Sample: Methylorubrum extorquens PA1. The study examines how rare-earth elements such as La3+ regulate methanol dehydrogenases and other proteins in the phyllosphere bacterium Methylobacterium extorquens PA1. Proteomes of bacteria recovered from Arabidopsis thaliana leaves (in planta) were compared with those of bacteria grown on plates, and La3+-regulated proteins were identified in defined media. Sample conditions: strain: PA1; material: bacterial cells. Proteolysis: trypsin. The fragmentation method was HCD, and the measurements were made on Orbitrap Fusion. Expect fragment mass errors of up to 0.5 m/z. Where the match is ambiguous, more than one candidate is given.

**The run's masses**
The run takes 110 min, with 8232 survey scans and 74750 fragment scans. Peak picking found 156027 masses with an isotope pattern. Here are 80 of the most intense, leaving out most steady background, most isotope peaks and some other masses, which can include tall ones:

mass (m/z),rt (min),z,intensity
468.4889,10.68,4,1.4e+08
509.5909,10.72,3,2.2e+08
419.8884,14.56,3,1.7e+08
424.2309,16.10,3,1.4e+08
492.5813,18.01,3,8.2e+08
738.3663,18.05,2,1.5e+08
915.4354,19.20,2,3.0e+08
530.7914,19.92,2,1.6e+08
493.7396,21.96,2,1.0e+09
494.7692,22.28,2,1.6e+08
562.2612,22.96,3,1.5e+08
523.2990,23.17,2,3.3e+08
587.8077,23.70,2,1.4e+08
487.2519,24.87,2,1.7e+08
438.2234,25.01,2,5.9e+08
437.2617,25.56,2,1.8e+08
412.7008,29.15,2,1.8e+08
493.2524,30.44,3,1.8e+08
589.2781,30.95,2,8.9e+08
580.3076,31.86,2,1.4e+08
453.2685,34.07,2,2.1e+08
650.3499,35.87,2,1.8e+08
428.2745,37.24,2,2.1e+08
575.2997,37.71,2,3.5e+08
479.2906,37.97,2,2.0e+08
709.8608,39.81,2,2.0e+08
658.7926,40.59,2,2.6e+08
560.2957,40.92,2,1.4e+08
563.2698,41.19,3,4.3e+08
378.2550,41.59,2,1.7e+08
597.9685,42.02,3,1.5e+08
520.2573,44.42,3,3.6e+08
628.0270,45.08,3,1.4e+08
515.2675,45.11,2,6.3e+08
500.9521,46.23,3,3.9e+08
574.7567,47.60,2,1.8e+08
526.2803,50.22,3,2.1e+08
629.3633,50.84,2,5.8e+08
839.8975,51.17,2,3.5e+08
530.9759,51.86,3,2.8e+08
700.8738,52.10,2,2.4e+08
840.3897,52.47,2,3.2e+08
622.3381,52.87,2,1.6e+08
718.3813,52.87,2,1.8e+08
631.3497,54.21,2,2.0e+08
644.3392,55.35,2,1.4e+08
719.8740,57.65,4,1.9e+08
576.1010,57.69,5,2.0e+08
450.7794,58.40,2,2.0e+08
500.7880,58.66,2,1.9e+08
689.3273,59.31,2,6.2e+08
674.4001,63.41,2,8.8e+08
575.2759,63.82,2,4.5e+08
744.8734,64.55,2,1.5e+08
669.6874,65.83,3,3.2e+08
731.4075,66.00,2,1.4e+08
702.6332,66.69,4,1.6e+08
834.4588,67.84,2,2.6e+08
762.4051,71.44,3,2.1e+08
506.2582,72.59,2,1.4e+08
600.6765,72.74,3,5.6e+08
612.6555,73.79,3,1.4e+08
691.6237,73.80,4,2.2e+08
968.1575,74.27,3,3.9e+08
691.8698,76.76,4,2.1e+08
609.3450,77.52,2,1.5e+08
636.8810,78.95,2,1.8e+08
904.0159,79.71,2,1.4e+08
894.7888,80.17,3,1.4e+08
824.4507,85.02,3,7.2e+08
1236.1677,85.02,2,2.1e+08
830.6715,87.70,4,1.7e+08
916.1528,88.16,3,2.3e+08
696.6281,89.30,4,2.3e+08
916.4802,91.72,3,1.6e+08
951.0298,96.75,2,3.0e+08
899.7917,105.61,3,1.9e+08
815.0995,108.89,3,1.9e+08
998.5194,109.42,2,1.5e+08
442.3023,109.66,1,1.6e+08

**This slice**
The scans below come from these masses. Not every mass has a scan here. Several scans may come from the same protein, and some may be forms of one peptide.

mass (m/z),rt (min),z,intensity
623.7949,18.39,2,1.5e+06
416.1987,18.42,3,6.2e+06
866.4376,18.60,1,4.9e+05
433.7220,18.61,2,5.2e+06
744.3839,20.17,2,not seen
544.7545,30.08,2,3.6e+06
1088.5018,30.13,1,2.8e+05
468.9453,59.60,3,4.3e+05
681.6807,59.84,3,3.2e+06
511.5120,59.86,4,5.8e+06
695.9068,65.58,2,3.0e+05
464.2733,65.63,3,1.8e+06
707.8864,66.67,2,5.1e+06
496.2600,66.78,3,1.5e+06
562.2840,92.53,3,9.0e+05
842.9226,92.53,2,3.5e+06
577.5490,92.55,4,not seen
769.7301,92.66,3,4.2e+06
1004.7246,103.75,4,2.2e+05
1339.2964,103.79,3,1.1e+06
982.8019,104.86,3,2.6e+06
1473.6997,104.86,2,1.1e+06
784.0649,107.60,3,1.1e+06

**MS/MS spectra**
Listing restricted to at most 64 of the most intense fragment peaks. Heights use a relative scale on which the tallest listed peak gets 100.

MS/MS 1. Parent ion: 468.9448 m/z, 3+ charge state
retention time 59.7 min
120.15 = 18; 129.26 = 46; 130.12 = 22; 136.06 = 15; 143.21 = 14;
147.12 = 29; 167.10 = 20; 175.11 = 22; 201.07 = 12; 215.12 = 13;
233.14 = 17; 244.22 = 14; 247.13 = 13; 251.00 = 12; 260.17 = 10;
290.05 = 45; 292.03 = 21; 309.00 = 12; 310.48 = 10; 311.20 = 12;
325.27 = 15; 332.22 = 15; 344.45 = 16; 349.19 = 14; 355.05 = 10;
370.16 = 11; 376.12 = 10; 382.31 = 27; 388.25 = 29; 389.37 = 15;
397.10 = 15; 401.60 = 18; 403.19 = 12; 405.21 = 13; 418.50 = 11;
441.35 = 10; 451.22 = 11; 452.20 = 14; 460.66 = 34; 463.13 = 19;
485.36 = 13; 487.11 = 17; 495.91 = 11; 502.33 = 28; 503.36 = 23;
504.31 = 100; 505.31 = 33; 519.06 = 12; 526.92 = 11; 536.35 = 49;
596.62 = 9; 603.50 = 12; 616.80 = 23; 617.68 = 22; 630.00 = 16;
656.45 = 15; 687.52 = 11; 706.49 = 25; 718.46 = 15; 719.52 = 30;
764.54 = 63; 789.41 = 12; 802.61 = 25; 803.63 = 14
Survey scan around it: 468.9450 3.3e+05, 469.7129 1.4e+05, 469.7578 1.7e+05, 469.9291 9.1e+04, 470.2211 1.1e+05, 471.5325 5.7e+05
Best match: (+57.02)-HPLVVDALDKLK
Confidence: 65%
Annotated peaks: 129.26 y1-H2O | 147.12 y1 | 167.10 a1 | 260.17 y2 | 292.03 b2 | 344.45 y6 2+ | 388.25 y3 | 405.21 b3 | 451.22 y8 2+ | 463.13 parent-H2O 3+ | 485.36 y4-H2O | 504.31 b4 | 505.31 b4 isotope | 603.50 b5 | 630.00 b11 2+ | 687.52 y6 | 718.46 b6 | 789.41 b7 | 802.61 y7 | 803.63 y7 isotope

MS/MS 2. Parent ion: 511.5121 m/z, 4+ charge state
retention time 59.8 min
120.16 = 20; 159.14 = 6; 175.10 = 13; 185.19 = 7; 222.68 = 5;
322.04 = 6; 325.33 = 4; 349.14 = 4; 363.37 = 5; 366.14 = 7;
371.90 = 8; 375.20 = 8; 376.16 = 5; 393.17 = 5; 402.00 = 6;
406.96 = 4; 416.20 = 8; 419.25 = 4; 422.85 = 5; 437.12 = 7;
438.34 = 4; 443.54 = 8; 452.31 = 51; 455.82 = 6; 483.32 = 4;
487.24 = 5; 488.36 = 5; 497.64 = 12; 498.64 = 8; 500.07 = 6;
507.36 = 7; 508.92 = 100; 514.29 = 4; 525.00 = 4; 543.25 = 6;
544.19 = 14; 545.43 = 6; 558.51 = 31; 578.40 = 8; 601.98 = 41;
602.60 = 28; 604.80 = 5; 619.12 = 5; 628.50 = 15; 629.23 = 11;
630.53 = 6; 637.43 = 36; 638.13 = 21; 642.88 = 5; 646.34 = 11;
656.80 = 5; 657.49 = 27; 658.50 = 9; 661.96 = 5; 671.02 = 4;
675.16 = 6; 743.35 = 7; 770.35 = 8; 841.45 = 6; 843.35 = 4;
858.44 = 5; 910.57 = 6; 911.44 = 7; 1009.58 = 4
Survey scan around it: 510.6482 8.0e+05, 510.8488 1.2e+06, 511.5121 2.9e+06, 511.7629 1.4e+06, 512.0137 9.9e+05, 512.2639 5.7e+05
Best match: DYHAGLIASVIGDRAEAER
Confidence: 99%
Annotated peaks: 175.10 y1 | 375.20 y3 | 416.20 b3 | 452.31 y8 2+ | 508.92 y9 2+ | 544.19 b5 | 558.51 y10 2+ | 601.98 y11 2+ | 628.50 y12-H2O 2+ | 629.23 a6 or y12-NH3 2+ | 637.43 y12 2+ | 656.80 b13 2+ | 770.35 b7 or b15 2+ | 841.45 b8

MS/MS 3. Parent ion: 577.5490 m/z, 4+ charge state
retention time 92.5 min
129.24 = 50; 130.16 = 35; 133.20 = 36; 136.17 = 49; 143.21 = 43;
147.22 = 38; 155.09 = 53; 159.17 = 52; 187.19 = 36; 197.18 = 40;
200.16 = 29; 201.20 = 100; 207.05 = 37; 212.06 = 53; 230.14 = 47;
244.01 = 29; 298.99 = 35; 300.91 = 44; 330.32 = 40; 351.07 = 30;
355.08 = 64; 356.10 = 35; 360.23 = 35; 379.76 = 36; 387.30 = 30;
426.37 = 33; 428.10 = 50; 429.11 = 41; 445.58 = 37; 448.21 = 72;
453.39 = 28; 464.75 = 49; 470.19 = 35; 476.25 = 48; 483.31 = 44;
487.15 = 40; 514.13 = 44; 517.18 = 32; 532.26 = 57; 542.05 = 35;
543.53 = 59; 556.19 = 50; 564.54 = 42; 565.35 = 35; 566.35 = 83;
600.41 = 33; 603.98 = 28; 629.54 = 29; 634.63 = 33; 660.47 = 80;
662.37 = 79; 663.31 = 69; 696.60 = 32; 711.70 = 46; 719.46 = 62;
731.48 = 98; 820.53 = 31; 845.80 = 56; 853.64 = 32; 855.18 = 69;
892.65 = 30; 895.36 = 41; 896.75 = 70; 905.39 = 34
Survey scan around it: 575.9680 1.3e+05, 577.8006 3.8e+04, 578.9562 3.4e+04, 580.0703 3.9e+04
Best match: GAAADLTGTLLTAWAYAGAGDGKR
Confidence: 99%
Annotated peaks: 129.24 b2 | 136.17 Imm-Y | 159.17 Imm-W | 200.16 b3 | 360.23 y3 | 532.26 y5 | 543.53 b12 2+ | 600.41 b7 | 603.98 y18 3+ | 629.54 a8 | 660.47 y7 | 662.37 y13 2+ | 731.48 y8 | 905.39 y18 2+

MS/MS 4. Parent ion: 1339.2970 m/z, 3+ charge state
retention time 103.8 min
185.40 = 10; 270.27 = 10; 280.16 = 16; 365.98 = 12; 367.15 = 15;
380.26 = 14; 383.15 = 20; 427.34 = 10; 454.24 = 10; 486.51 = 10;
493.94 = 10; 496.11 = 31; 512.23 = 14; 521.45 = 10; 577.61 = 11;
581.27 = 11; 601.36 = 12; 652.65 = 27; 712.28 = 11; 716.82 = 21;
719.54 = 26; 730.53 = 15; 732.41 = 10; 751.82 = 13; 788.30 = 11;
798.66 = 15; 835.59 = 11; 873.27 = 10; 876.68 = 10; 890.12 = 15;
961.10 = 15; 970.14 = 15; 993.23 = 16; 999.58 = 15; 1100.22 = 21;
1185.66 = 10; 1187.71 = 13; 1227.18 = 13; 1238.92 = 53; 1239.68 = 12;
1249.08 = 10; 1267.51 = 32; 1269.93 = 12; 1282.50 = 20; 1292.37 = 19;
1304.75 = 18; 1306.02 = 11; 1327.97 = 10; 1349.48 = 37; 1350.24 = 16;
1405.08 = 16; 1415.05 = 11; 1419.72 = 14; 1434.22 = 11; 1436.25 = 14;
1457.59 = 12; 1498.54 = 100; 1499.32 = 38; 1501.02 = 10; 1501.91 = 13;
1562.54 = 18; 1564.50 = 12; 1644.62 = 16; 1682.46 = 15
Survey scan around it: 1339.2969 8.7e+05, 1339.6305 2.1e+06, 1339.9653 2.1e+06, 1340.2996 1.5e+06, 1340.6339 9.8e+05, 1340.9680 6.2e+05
Best match: ESSPLSEYEPAESLEGNFLSAYIAGASKDTAAAASYYR
Confidence: 90%
Annotated peaks: 365.98 y6 2+ or b7 2+ | 383.15 b4-H2O | 496.11 b5-H2O | 601.36 b6 | 712.28 b7-H2O or y6-H2O | 730.53 y6 or b7 | 751.82 y15 2+ | 890.12 y17 2+ | 1267.51 y36 3+ | 1306.02 y25 2+ | 1349.48 y26 2+ | 1562.54 y30 2+

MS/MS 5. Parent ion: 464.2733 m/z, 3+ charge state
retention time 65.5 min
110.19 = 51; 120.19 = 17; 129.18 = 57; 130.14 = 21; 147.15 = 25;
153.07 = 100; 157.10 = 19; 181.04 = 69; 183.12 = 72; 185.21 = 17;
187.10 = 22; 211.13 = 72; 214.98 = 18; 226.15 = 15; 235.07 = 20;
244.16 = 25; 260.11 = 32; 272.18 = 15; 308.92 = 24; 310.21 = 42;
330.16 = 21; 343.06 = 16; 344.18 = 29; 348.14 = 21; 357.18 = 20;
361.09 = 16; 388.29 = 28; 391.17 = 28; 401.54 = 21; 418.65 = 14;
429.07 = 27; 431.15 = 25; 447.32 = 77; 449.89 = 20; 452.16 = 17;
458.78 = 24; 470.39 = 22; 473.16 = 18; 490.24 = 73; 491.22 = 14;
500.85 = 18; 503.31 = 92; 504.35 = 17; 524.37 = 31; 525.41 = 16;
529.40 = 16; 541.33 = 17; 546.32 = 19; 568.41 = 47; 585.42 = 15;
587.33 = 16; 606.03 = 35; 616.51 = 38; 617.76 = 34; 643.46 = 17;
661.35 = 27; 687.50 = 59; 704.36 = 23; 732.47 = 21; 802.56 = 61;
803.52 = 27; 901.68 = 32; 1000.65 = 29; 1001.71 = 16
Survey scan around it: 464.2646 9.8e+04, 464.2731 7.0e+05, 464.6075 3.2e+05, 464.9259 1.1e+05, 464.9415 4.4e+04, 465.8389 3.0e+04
Best match: (+43.01)-HPLVVDALDKLK
Confidence: 90%
Annotated peaks: 110.19 Imm-H | 129.18 y1-H2O | 147.15 y1 | 153.07 a1 | 181.04 b1 | 260.11 y2 | 308.92 y5 2+ | 388.29 y3 | 391.17 b3 | 490.24 b4 | 491.22 b4 isotope | 500.85 y9 2+ | 503.31 y4 | 504.35 y4 isotope | 606.03 y11 2+ | 616.51 y5 | 687.50 y6 | 704.36 b6 | 802.56 y7 | 803.52 y7 isotope | 901.68 y8 | 1000.65 y9 | 1001.71 y9 isotope

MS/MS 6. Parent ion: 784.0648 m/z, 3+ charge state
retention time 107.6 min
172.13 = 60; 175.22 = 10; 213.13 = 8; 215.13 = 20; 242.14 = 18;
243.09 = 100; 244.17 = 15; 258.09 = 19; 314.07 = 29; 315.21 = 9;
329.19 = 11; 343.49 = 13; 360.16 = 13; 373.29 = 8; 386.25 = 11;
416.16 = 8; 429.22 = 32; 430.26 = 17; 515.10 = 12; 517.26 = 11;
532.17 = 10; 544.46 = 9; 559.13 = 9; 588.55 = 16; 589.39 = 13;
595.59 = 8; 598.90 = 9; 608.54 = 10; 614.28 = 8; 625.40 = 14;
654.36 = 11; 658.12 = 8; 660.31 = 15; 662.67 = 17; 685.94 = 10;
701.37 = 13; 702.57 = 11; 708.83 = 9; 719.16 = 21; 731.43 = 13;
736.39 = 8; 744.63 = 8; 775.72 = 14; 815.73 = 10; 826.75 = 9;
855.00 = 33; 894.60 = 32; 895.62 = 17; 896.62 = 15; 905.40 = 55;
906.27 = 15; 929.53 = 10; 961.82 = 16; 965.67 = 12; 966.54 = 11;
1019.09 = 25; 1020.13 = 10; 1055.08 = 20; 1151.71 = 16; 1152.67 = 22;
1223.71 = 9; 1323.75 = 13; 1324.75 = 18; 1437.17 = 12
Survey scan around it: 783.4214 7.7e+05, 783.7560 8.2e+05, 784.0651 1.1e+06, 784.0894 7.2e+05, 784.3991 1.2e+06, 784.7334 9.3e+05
Relative to scan 3, this peptide measures about 43.01 Da heavier. Shared peaks include scan 3's y3, y5, y7, y8, y13 2+ and y18 2+. Moved by the same mass: that scan's b2 to 172.13, b3 to 243.09.
Best match: (+43.01)-GAAADLTGTLLTAWAYAGAGDGKR
Confidence: 90%
Annotated peaks: 172.13 b2 | 175.22 y1 | 215.13 a3 or b5 2+ | 243.09 b3 | 314.07 b4 | 360.16 y3 | 429.22 b5 | 532.17 y5 | 625.40 b7-H2O | 660.31 y7 | 662.67 y13 2+ | 719.16 y14 2+ | 731.43 y8 | 775.72 y15 2+ | 894.60 y9 | 895.62 y9 isotope | 905.40 y18 2+ | 929.53 b20-H2O 2+ | 961.82 y19 2+ | 965.67 y10 | 1019.09 y20 2+ | 1151.71 y11 | 1323.75 y13

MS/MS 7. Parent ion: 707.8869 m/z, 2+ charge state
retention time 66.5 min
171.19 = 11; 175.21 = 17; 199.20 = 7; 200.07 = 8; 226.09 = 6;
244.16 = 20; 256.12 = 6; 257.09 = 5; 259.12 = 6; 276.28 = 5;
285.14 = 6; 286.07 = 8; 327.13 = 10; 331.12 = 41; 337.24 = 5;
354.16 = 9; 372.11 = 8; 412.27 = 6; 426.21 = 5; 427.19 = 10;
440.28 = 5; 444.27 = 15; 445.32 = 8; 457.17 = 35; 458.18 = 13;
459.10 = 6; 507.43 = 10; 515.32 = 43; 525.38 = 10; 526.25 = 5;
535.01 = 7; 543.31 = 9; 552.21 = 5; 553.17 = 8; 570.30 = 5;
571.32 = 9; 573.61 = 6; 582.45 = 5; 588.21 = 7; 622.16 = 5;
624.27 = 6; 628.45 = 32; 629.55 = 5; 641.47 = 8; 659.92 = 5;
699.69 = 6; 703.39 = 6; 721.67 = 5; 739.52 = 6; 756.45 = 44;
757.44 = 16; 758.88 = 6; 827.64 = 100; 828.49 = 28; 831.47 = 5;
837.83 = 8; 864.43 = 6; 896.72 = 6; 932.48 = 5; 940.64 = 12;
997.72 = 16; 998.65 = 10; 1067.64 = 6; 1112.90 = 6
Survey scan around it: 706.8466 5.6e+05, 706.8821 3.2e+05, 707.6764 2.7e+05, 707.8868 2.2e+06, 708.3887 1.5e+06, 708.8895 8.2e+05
Best match: ESSNGLAQLALGVR
Confidence: 99%
Annotated peaks: 175.21 y1 | 199.20 b2-H2O | 200.07 b2-NH3 | 256.12 y2-H2O | 276.28 a3 | 286.07 b3-H2O | 331.12 y3 | 427.19 y4-NH3 | 444.27 y4 | 457.17 b5-H2O | 515.32 y5 | 570.30 b6-H2O | 571.32 b6-NH3 | 588.21 b6 | 628.45 y6 | 629.55 y6 isotope | 641.47 b7-H2O | 739.52 y7-NH3 | 756.45 y7 | 757.44 y7 isotope | 827.64 y8 | 828.49 y8 isotope | 940.64 y9 | 997.72 y10 | 998.65 y10 isotope | 1067.64 b11-NH3

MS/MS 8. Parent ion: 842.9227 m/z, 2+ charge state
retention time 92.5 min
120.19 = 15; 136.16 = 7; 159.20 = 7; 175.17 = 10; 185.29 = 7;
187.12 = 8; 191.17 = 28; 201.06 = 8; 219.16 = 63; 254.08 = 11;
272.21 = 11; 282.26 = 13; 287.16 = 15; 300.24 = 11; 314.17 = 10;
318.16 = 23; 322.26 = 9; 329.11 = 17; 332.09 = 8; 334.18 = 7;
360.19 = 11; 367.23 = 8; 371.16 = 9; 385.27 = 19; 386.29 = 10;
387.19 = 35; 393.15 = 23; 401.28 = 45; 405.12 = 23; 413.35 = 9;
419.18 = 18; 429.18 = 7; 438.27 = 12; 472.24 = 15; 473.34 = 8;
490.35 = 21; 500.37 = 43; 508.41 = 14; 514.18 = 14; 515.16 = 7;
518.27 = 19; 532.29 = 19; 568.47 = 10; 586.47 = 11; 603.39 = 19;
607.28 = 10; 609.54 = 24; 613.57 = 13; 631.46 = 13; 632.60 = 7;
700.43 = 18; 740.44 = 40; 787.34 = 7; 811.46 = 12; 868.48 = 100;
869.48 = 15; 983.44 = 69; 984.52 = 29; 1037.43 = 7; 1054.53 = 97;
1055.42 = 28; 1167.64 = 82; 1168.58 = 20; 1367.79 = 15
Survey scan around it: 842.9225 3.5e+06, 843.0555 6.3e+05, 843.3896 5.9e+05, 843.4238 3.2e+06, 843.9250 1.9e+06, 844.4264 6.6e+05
Best match: AFVSLLADGAMTDAFR
Confidence: 99%
Annotated peaks: 120.19 Imm-F | 175.17 y1 | 191.17 a2 | 201.06 b2-H2O | 219.16 b2 | 300.24 b3-H2O | 318.16 b3 | 322.26 y2 | 387.19 b4-H2O | 393.15 y3 | 405.12 b4 | 490.35 a5 or y4-H2O | 500.37 b5-H2O | 508.41 y4 | 518.27 b5 | 603.39 a6 | 609.54 y5 | 613.57 b6-H2O | 631.46 b6 | 632.60 b6 isotope | 740.44 y6 | 811.46 y7 | 868.48 y8 | 869.48 y8 isotope | 983.44 y9 | 984.52 y9 isotope | 1037.43 y10-NH3 | 1054.53 y10 | 1055.42 y10 isotope | 1167.64 y11 | 1168.58 y11 isotope | 1367.79 y13

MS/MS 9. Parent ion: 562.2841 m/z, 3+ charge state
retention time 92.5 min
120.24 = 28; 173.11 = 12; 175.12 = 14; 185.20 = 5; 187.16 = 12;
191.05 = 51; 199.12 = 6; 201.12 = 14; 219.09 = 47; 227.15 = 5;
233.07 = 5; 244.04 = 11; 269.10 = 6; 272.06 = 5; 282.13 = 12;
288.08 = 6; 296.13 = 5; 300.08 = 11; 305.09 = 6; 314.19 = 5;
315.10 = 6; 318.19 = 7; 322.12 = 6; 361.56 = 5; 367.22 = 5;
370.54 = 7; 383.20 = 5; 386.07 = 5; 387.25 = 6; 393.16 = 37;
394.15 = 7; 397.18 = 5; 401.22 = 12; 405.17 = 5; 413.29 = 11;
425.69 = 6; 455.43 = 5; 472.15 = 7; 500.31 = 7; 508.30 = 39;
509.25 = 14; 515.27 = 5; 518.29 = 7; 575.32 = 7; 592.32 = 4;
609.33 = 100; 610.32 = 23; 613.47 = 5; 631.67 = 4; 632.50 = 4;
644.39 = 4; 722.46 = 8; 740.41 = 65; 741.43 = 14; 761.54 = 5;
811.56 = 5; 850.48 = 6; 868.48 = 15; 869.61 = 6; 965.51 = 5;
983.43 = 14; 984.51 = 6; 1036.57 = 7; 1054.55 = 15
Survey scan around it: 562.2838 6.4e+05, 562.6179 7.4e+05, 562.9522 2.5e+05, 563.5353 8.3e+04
The same neutral mass as scan 8, at another charge and at about the same time. Shared peaks include scan 8's y2, y3, y4, y5, y6, y8, y9 and y10.
Best match: AFVSLLADGAMTDAFR
Confidence: 99%
Annotated peaks: 120.24 Imm-F | 175.12 y1 | 191.05 a2 | 201.12 b2-H2O | 219.09 b2 | 318.19 b3 | 322.12 y2 | 387.25 b4-H2O | 393.16 y3 | 394.15 y3 isotope | 405.17 b4 | 500.31 b5-H2O | 508.30 y4 | 509.25 y4 isotope | 518.29 b5 | 592.32 y5-NH3 | 609.33 y5 | 610.32 y5 isotope | 613.47 b6-H2O | 740.41 y6 | 741.43 y6 isotope | 868.48 y8 | 869.61 y8 isotope | 983.43 y9 | 984.51 y9 isotope | 1054.55 y10

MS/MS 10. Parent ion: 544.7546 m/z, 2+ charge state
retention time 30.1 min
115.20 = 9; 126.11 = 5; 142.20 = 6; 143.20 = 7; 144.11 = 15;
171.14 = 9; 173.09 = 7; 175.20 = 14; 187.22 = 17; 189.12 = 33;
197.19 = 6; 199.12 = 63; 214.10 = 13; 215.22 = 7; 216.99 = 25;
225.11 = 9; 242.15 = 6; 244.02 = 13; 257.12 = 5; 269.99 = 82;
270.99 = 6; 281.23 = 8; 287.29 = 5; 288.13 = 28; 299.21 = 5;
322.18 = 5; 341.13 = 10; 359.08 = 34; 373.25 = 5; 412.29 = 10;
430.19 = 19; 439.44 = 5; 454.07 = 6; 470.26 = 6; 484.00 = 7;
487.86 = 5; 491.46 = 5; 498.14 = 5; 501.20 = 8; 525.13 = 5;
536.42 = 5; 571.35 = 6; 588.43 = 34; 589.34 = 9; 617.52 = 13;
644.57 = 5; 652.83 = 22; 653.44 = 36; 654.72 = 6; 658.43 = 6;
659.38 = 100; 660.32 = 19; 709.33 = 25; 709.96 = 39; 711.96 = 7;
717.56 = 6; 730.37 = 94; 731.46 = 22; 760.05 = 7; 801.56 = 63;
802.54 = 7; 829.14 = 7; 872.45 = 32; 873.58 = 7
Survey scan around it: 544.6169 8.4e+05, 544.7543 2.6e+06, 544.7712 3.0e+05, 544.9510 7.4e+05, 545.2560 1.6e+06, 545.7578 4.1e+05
Best match: DTAAAASYYR
Confidence: 99%
Annotated peaks: 175.20 y1 | 189.12 a2 | 199.12 b2-H2O | 216.99 b2 | 269.99 b3-H2O | 288.13 b3 | 341.13 b4-H2O | 359.08 b4 | 412.29 b5-H2O | 430.19 b5 | 501.20 y3 or b6 | 588.43 y4 or b7 | 659.38 y5 | 660.32 y5 isotope | 730.37 y6 | 731.46 y6 isotope | 801.56 y7 | 802.54 y7 isotope | 872.45 y8 | 873.58 y8 isotope

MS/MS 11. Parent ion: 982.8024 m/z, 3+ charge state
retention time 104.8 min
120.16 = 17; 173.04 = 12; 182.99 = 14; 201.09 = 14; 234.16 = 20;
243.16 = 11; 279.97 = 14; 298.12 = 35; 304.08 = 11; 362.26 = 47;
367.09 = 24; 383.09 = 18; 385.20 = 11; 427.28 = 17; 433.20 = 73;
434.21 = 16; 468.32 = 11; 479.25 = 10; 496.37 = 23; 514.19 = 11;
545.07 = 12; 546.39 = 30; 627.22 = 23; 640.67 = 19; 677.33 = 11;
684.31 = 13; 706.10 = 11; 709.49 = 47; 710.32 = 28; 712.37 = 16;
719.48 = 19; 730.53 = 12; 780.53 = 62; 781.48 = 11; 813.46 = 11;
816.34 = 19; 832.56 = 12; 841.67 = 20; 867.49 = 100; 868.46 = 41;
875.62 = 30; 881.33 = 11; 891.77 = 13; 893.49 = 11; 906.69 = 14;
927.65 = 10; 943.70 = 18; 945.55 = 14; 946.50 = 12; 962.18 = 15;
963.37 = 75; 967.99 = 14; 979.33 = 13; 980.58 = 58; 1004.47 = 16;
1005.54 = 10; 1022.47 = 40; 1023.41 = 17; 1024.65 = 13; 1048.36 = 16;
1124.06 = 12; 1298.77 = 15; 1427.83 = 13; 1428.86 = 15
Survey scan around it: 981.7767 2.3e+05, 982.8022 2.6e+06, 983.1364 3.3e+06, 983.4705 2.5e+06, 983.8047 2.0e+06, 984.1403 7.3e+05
Best match: ESSPLSEYEPAESLEGNFLSAYIAGASK
Confidence: 99%
Annotated peaks: 120.16 Imm-F | 234.16 y2 | 304.08 b3 | 362.26 y4 | 433.20 y5 | 434.21 y5 isotope | 496.37 b5-H2O | 514.19 b5 | 546.39 y6 | 709.49 y7 | 710.32 y7 isotope | 712.37 b7-H2O | 780.53 y8 | 781.48 y8 isotope | 867.49 y9 | 868.46 y9 isotope | 893.49 b8 | 963.37 y19 2+ | 980.58 y10 | 1004.47 b9-H2O | 1005.54 b9-H2O isotope | 1022.47 b9 | 1023.41 b9 isotope | 1298.77 y13 | 1427.83 y14

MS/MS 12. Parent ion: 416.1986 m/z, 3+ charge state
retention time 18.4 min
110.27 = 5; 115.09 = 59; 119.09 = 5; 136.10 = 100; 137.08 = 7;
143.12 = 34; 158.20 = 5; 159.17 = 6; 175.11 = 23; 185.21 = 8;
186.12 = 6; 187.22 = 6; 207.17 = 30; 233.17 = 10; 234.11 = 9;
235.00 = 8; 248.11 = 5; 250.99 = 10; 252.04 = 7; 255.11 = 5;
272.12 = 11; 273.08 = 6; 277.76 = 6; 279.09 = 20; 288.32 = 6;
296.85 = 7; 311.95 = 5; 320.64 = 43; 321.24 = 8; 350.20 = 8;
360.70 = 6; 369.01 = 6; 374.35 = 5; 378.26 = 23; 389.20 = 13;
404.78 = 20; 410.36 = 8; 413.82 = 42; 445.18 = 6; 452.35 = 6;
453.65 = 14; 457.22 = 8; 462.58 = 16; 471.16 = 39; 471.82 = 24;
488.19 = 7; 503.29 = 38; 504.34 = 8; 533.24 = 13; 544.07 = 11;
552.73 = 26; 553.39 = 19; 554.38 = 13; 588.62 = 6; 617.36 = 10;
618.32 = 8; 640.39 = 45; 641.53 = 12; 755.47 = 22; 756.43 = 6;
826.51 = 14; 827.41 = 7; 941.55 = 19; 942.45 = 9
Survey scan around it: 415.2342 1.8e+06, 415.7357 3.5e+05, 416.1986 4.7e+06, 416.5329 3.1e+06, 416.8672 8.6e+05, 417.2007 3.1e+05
Best match: AAYDADHNTLR
Confidence: 99%
Annotated peaks: 115.09 a2 | 136.10 Imm-Y | 143.12 b2 | 158.20 y1-NH3 | 175.11 y1 | 288.32 y2 | 320.64 y5 2+ | 378.26 y6 2+ | 389.20 y3 | 404.78 y7-H2O 2+ | 410.36 parent-H2O 3+ | 413.82 y7 2+ | 471.16 y8 2+ | 503.29 y4 | 504.34 y4 isotope | 552.73 y9 2+ | 640.39 y5 | 641.53 y5 isotope | 755.47 y6 | 756.43 y6 isotope | 826.51 y7 | 827.41 y7 isotope | 941.55 y8 | 942.45 y8 isotope

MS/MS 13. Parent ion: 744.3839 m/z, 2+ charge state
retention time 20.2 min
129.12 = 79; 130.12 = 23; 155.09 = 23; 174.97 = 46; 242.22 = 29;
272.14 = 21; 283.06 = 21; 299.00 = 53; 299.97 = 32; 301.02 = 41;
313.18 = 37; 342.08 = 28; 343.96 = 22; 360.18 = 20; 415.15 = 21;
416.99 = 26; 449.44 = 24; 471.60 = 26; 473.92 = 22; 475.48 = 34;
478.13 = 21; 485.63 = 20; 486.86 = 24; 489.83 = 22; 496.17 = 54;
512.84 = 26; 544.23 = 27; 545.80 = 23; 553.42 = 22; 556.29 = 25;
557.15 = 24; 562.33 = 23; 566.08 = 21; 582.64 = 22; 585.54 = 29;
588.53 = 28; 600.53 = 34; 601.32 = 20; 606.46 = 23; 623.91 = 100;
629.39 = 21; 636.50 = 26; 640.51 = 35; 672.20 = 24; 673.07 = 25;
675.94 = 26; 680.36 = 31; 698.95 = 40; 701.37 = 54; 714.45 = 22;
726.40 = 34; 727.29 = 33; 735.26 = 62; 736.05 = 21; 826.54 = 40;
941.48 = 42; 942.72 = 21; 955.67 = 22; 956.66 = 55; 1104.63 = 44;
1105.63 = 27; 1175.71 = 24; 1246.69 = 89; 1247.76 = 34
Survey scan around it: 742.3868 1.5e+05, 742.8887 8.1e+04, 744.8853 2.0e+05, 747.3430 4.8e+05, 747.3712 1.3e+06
Compared with scan 12, the neutral mass is about 241.18 Da heavier. The peaks in common include that scan's y1, y5, y7, y8 and y8 2+.
Best match: LKAAYDADHNTLR
Confidence: 98%
Annotated peaks: 174.97 y1 | 242.22 b2 | 313.18 b3 | 471.60 y8 2+ | 588.53 y10 2+ | 623.91 y11 2+ | 640.51 y5 | 735.26 parent-H2O 2+ | 826.54 y7 | 941.48 y8 | 1104.63 y9 | 1105.63 y9 isotope | 1175.71 y10 | 1246.69 y11 | 1247.76 y11 isotope

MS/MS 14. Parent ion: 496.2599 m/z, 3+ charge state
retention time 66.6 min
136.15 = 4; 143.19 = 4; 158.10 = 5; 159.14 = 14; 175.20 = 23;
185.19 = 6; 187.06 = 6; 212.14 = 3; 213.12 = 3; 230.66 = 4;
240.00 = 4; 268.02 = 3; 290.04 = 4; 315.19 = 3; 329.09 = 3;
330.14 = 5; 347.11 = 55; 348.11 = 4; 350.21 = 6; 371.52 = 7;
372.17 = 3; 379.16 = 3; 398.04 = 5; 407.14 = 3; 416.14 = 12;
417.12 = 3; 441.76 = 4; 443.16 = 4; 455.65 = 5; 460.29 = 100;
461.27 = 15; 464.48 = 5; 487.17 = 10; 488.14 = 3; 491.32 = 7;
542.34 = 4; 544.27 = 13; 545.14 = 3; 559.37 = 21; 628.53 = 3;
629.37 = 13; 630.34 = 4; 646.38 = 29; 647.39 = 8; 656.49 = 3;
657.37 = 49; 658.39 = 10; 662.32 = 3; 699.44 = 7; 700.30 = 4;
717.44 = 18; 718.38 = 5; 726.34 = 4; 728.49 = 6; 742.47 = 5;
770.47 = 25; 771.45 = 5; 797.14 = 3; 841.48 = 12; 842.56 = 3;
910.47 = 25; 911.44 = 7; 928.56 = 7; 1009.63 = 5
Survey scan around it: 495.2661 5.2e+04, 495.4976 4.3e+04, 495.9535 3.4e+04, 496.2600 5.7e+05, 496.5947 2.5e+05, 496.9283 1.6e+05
Against scan 2, this peptide measures about 556.26 Da lighter. Shared peaks include that scan's b3, b5, b8 and y1. Shifted by that mass, divided by the ion's charge: that scan's y9 2+ to 230.66 (y4 2+ here).
Best match: DYHAGLIASVIGDR
Confidence: 99%
Annotated peaks: 136.15 Imm-Y | 158.10 y1-NH3 | 175.20 y1 | 230.66 y4 2+ | 347.11 y3 | 416.14 b3 | 417.12 b3 isotope | 460.29 y4 | 461.27 y4 isotope | 487.17 b4 | 488.14 b4 isotope | 542.34 y5-NH3 | 544.27 b5 | 545.14 b5 isotope | 559.37 y5 | 629.37 y6-NH3 or a6 | 646.38 y6 | 647.39 y6 isotope | 657.37 b6 | 658.39 b6 isotope | 699.44 y7-H2O | 717.44 y7 | 718.38 y7 isotope | 770.47 b7 | 771.45 b7 isotope | 841.48 b8 | 842.56 b8 isotope | 910.47 b9-H2O | 911.44 b9-H2O isotope | 928.56 b9

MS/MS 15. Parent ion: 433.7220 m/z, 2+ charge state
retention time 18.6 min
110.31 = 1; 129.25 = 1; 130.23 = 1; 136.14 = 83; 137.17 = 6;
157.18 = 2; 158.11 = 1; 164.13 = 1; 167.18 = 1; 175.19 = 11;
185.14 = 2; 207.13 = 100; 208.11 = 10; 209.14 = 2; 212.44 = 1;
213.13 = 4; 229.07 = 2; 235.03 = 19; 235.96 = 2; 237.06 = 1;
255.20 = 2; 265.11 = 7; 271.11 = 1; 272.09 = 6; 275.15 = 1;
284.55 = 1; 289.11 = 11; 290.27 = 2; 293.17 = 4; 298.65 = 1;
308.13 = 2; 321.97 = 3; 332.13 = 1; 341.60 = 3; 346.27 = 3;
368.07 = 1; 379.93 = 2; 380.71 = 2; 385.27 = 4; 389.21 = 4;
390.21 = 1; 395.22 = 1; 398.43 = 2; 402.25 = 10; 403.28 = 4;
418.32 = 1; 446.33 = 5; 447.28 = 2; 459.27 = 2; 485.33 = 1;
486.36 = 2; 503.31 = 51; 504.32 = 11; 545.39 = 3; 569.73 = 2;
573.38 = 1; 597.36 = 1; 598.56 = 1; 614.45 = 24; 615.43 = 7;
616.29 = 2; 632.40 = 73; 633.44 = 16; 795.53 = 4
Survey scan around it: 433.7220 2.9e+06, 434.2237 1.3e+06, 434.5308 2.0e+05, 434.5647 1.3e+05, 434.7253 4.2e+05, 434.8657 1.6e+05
Best match: AYETLNR
Confidence: 99%
Annotated peaks: 136.14 Imm-Y | 157.18 y1-H2O | 175.19 y1 | 207.13 a2 | 235.03 b2 | 272.09 y2-NH3 | 289.11 y2 | 346.27 b3-H2O | 385.27 y3-NH3 | 402.25 y3 | 486.36 y4-NH3 | 503.31 y4 | 504.32 y4 isotope | 614.45 y5-H2O | 632.40 y5 | 633.44 y5 isotope | 795.53 y6

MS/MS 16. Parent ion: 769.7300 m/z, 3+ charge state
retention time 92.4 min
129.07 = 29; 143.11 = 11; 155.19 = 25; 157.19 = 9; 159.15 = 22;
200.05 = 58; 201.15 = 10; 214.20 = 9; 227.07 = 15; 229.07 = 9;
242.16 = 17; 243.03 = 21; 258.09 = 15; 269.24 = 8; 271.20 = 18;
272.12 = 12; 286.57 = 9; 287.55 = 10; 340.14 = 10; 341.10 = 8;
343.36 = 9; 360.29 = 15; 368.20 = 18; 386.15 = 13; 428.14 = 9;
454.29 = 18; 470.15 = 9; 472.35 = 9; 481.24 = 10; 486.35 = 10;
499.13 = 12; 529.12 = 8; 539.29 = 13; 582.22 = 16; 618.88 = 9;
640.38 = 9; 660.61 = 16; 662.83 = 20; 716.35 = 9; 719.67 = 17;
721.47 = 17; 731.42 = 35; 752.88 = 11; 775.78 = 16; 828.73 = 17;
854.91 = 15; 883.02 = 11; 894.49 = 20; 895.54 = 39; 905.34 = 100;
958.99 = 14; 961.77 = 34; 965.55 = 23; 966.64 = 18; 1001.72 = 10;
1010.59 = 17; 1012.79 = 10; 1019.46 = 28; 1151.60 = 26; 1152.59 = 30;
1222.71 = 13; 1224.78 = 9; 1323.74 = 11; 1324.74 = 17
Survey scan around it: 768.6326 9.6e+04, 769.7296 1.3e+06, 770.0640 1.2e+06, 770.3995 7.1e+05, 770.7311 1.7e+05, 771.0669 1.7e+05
Same neutral mass as scan 3, in a different charge state and at about the same time. Shared peaks include scan 3's b2, b3, y3, y8 and y18 2+.
Best match: GAAADLTGTLLTAWAYAGAGDGKR
Confidence: 99%
Annotated peaks: 129.07 b2 | 157.19 y1-H2O | 159.15 Imm-W | 200.05 b3 | 271.20 b4 | 360.29 y3 | 368.20 b5-H2O | 386.15 b5 | 481.24 b6-H2O | 731.42 y8 | 775.78 y15 2+ | 894.49 y9 | 905.34 y18 2+ | 961.77 y19 2+ | 965.55 y10 | 966.64 y10 isotope | 1151.60 y11 | 1222.71 y12 | 1323.74 y13 | 1324.74 b14-H2O

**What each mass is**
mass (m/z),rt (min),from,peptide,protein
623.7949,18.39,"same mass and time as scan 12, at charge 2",AAYDADHNTLR,Tetratricopeptide TPR_2 repeat protein (A0A2N9APG1)
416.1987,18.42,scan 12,AAYDADHNTLR,Tetratricopeptide TPR_2 repeat protein (A0A2N9APG1)
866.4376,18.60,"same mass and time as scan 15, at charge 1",AYETLNR,Tetratricopeptide TPR_2 repeat protein (A0A2N9APG1)
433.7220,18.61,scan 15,AYETLNR,Tetratricopeptide TPR_2 repeat protein (A0A2N9APG1)
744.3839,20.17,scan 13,LKAAYDADHNTLR,Tetratricopeptide TPR_2 repeat protein (A0A2N9APG1)
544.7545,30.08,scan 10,DTAAAASYYR,Tetratricopeptide TPR_2 repeat protein (A0A2N9APG1)
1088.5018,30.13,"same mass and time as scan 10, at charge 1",DTAAAASYYR,Tetratricopeptide TPR_2 repeat protein (A0A2N9APG1)
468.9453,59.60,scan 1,(+57.02)-HPLVVDALDKLK (uncertain),"Tetratricopeptide TPR_2 repeat protein (A0A2N9APG1), if the peptide is right"
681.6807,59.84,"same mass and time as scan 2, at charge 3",DYHAGLIASVIGDRAEAER,Tetratricopeptide TPR_2 repeat protein (A0A2N9APG1)
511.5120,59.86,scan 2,DYHAGLIASVIGDRAEAER,Tetratricopeptide TPR_2 repeat protein (A0A2N9APG1)
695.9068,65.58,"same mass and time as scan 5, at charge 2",(+43.01)-HPLVVDALDKLK,Tetratricopeptide TPR_2 repeat protein (A0A2N9APG1)
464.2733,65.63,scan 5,(+43.01)-HPLVVDALDKLK,Tetratricopeptide TPR_2 repeat protein (A0A2N9APG1)
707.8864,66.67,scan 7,ESSNGLAQLALGVR,Tetratricopeptide TPR_2 repeat protein (A0A2N9APG1)
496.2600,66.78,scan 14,DYHAGLIASVIGDR,Tetratricopeptide TPR_2 repeat protein (A0A2N9APG1)
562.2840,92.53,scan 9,AFVSLLADGAMTDAFR,Tetratricopeptide TPR_2 repeat protein (A0A2N9APG1)
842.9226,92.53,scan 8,AFVSLLADGAMTDAFR,Tetratricopeptide TPR_2 repeat protein (A0A2N9APG1)
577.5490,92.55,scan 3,GAAADLTGTLLTAWAYAGAGDGKR,Tetratricopeptide TPR_2 repeat protein (A0A2N9APG1)
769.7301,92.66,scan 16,GAAADLTGTLLTAWAYAGAGDGKR,Tetratricopeptide TPR_2 repeat protein (A0A2N9APG1)
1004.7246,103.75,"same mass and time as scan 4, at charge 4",ESSPLSEYEPAESLEGNFLSAYIAGASKDTAAAASYYR,Tetratricopeptide TPR_2 repeat protein (A0A2N9APG1)
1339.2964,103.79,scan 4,ESSPLSEYEPAESLEGNFLSAYIAGASKDTAAAASYYR,Tetratricopeptide TPR_2 repeat protein (A0A2N9APG1)
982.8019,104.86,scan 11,ESSPLSEYEPAESLEGNFLSAYIAGASK,Tetratricopeptide TPR_2 repeat protein (A0A2N9APG1)
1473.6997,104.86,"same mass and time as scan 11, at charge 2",ESSPLSEYEPAESLEGNFLSAYIAGASK,Tetratricopeptide TPR_2 repeat protein (A0A2N9APG1)
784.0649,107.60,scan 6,(+43.01)-GAAADLTGTLLTAWAYAGAGDGKR,Tetratricopeptide TPR_2 repeat protein (A0A2N9APG1)

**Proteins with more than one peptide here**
- Scans 2, 3, 4, 5, 6, 7, 8, 9, 10, 11, 12, 13, 14, 15 and 16: 12 peptides of Tetratricopeptide TPR_2 repeat protein (TK0001_2633, A0A2N9APG1, Methylorubrum extorquens). These scans cover residues 36-73, 89-104, 113-126, 146-176, 188-206, 208-220 and 252-263 of its 633 residues. Scan 1 may belong here too.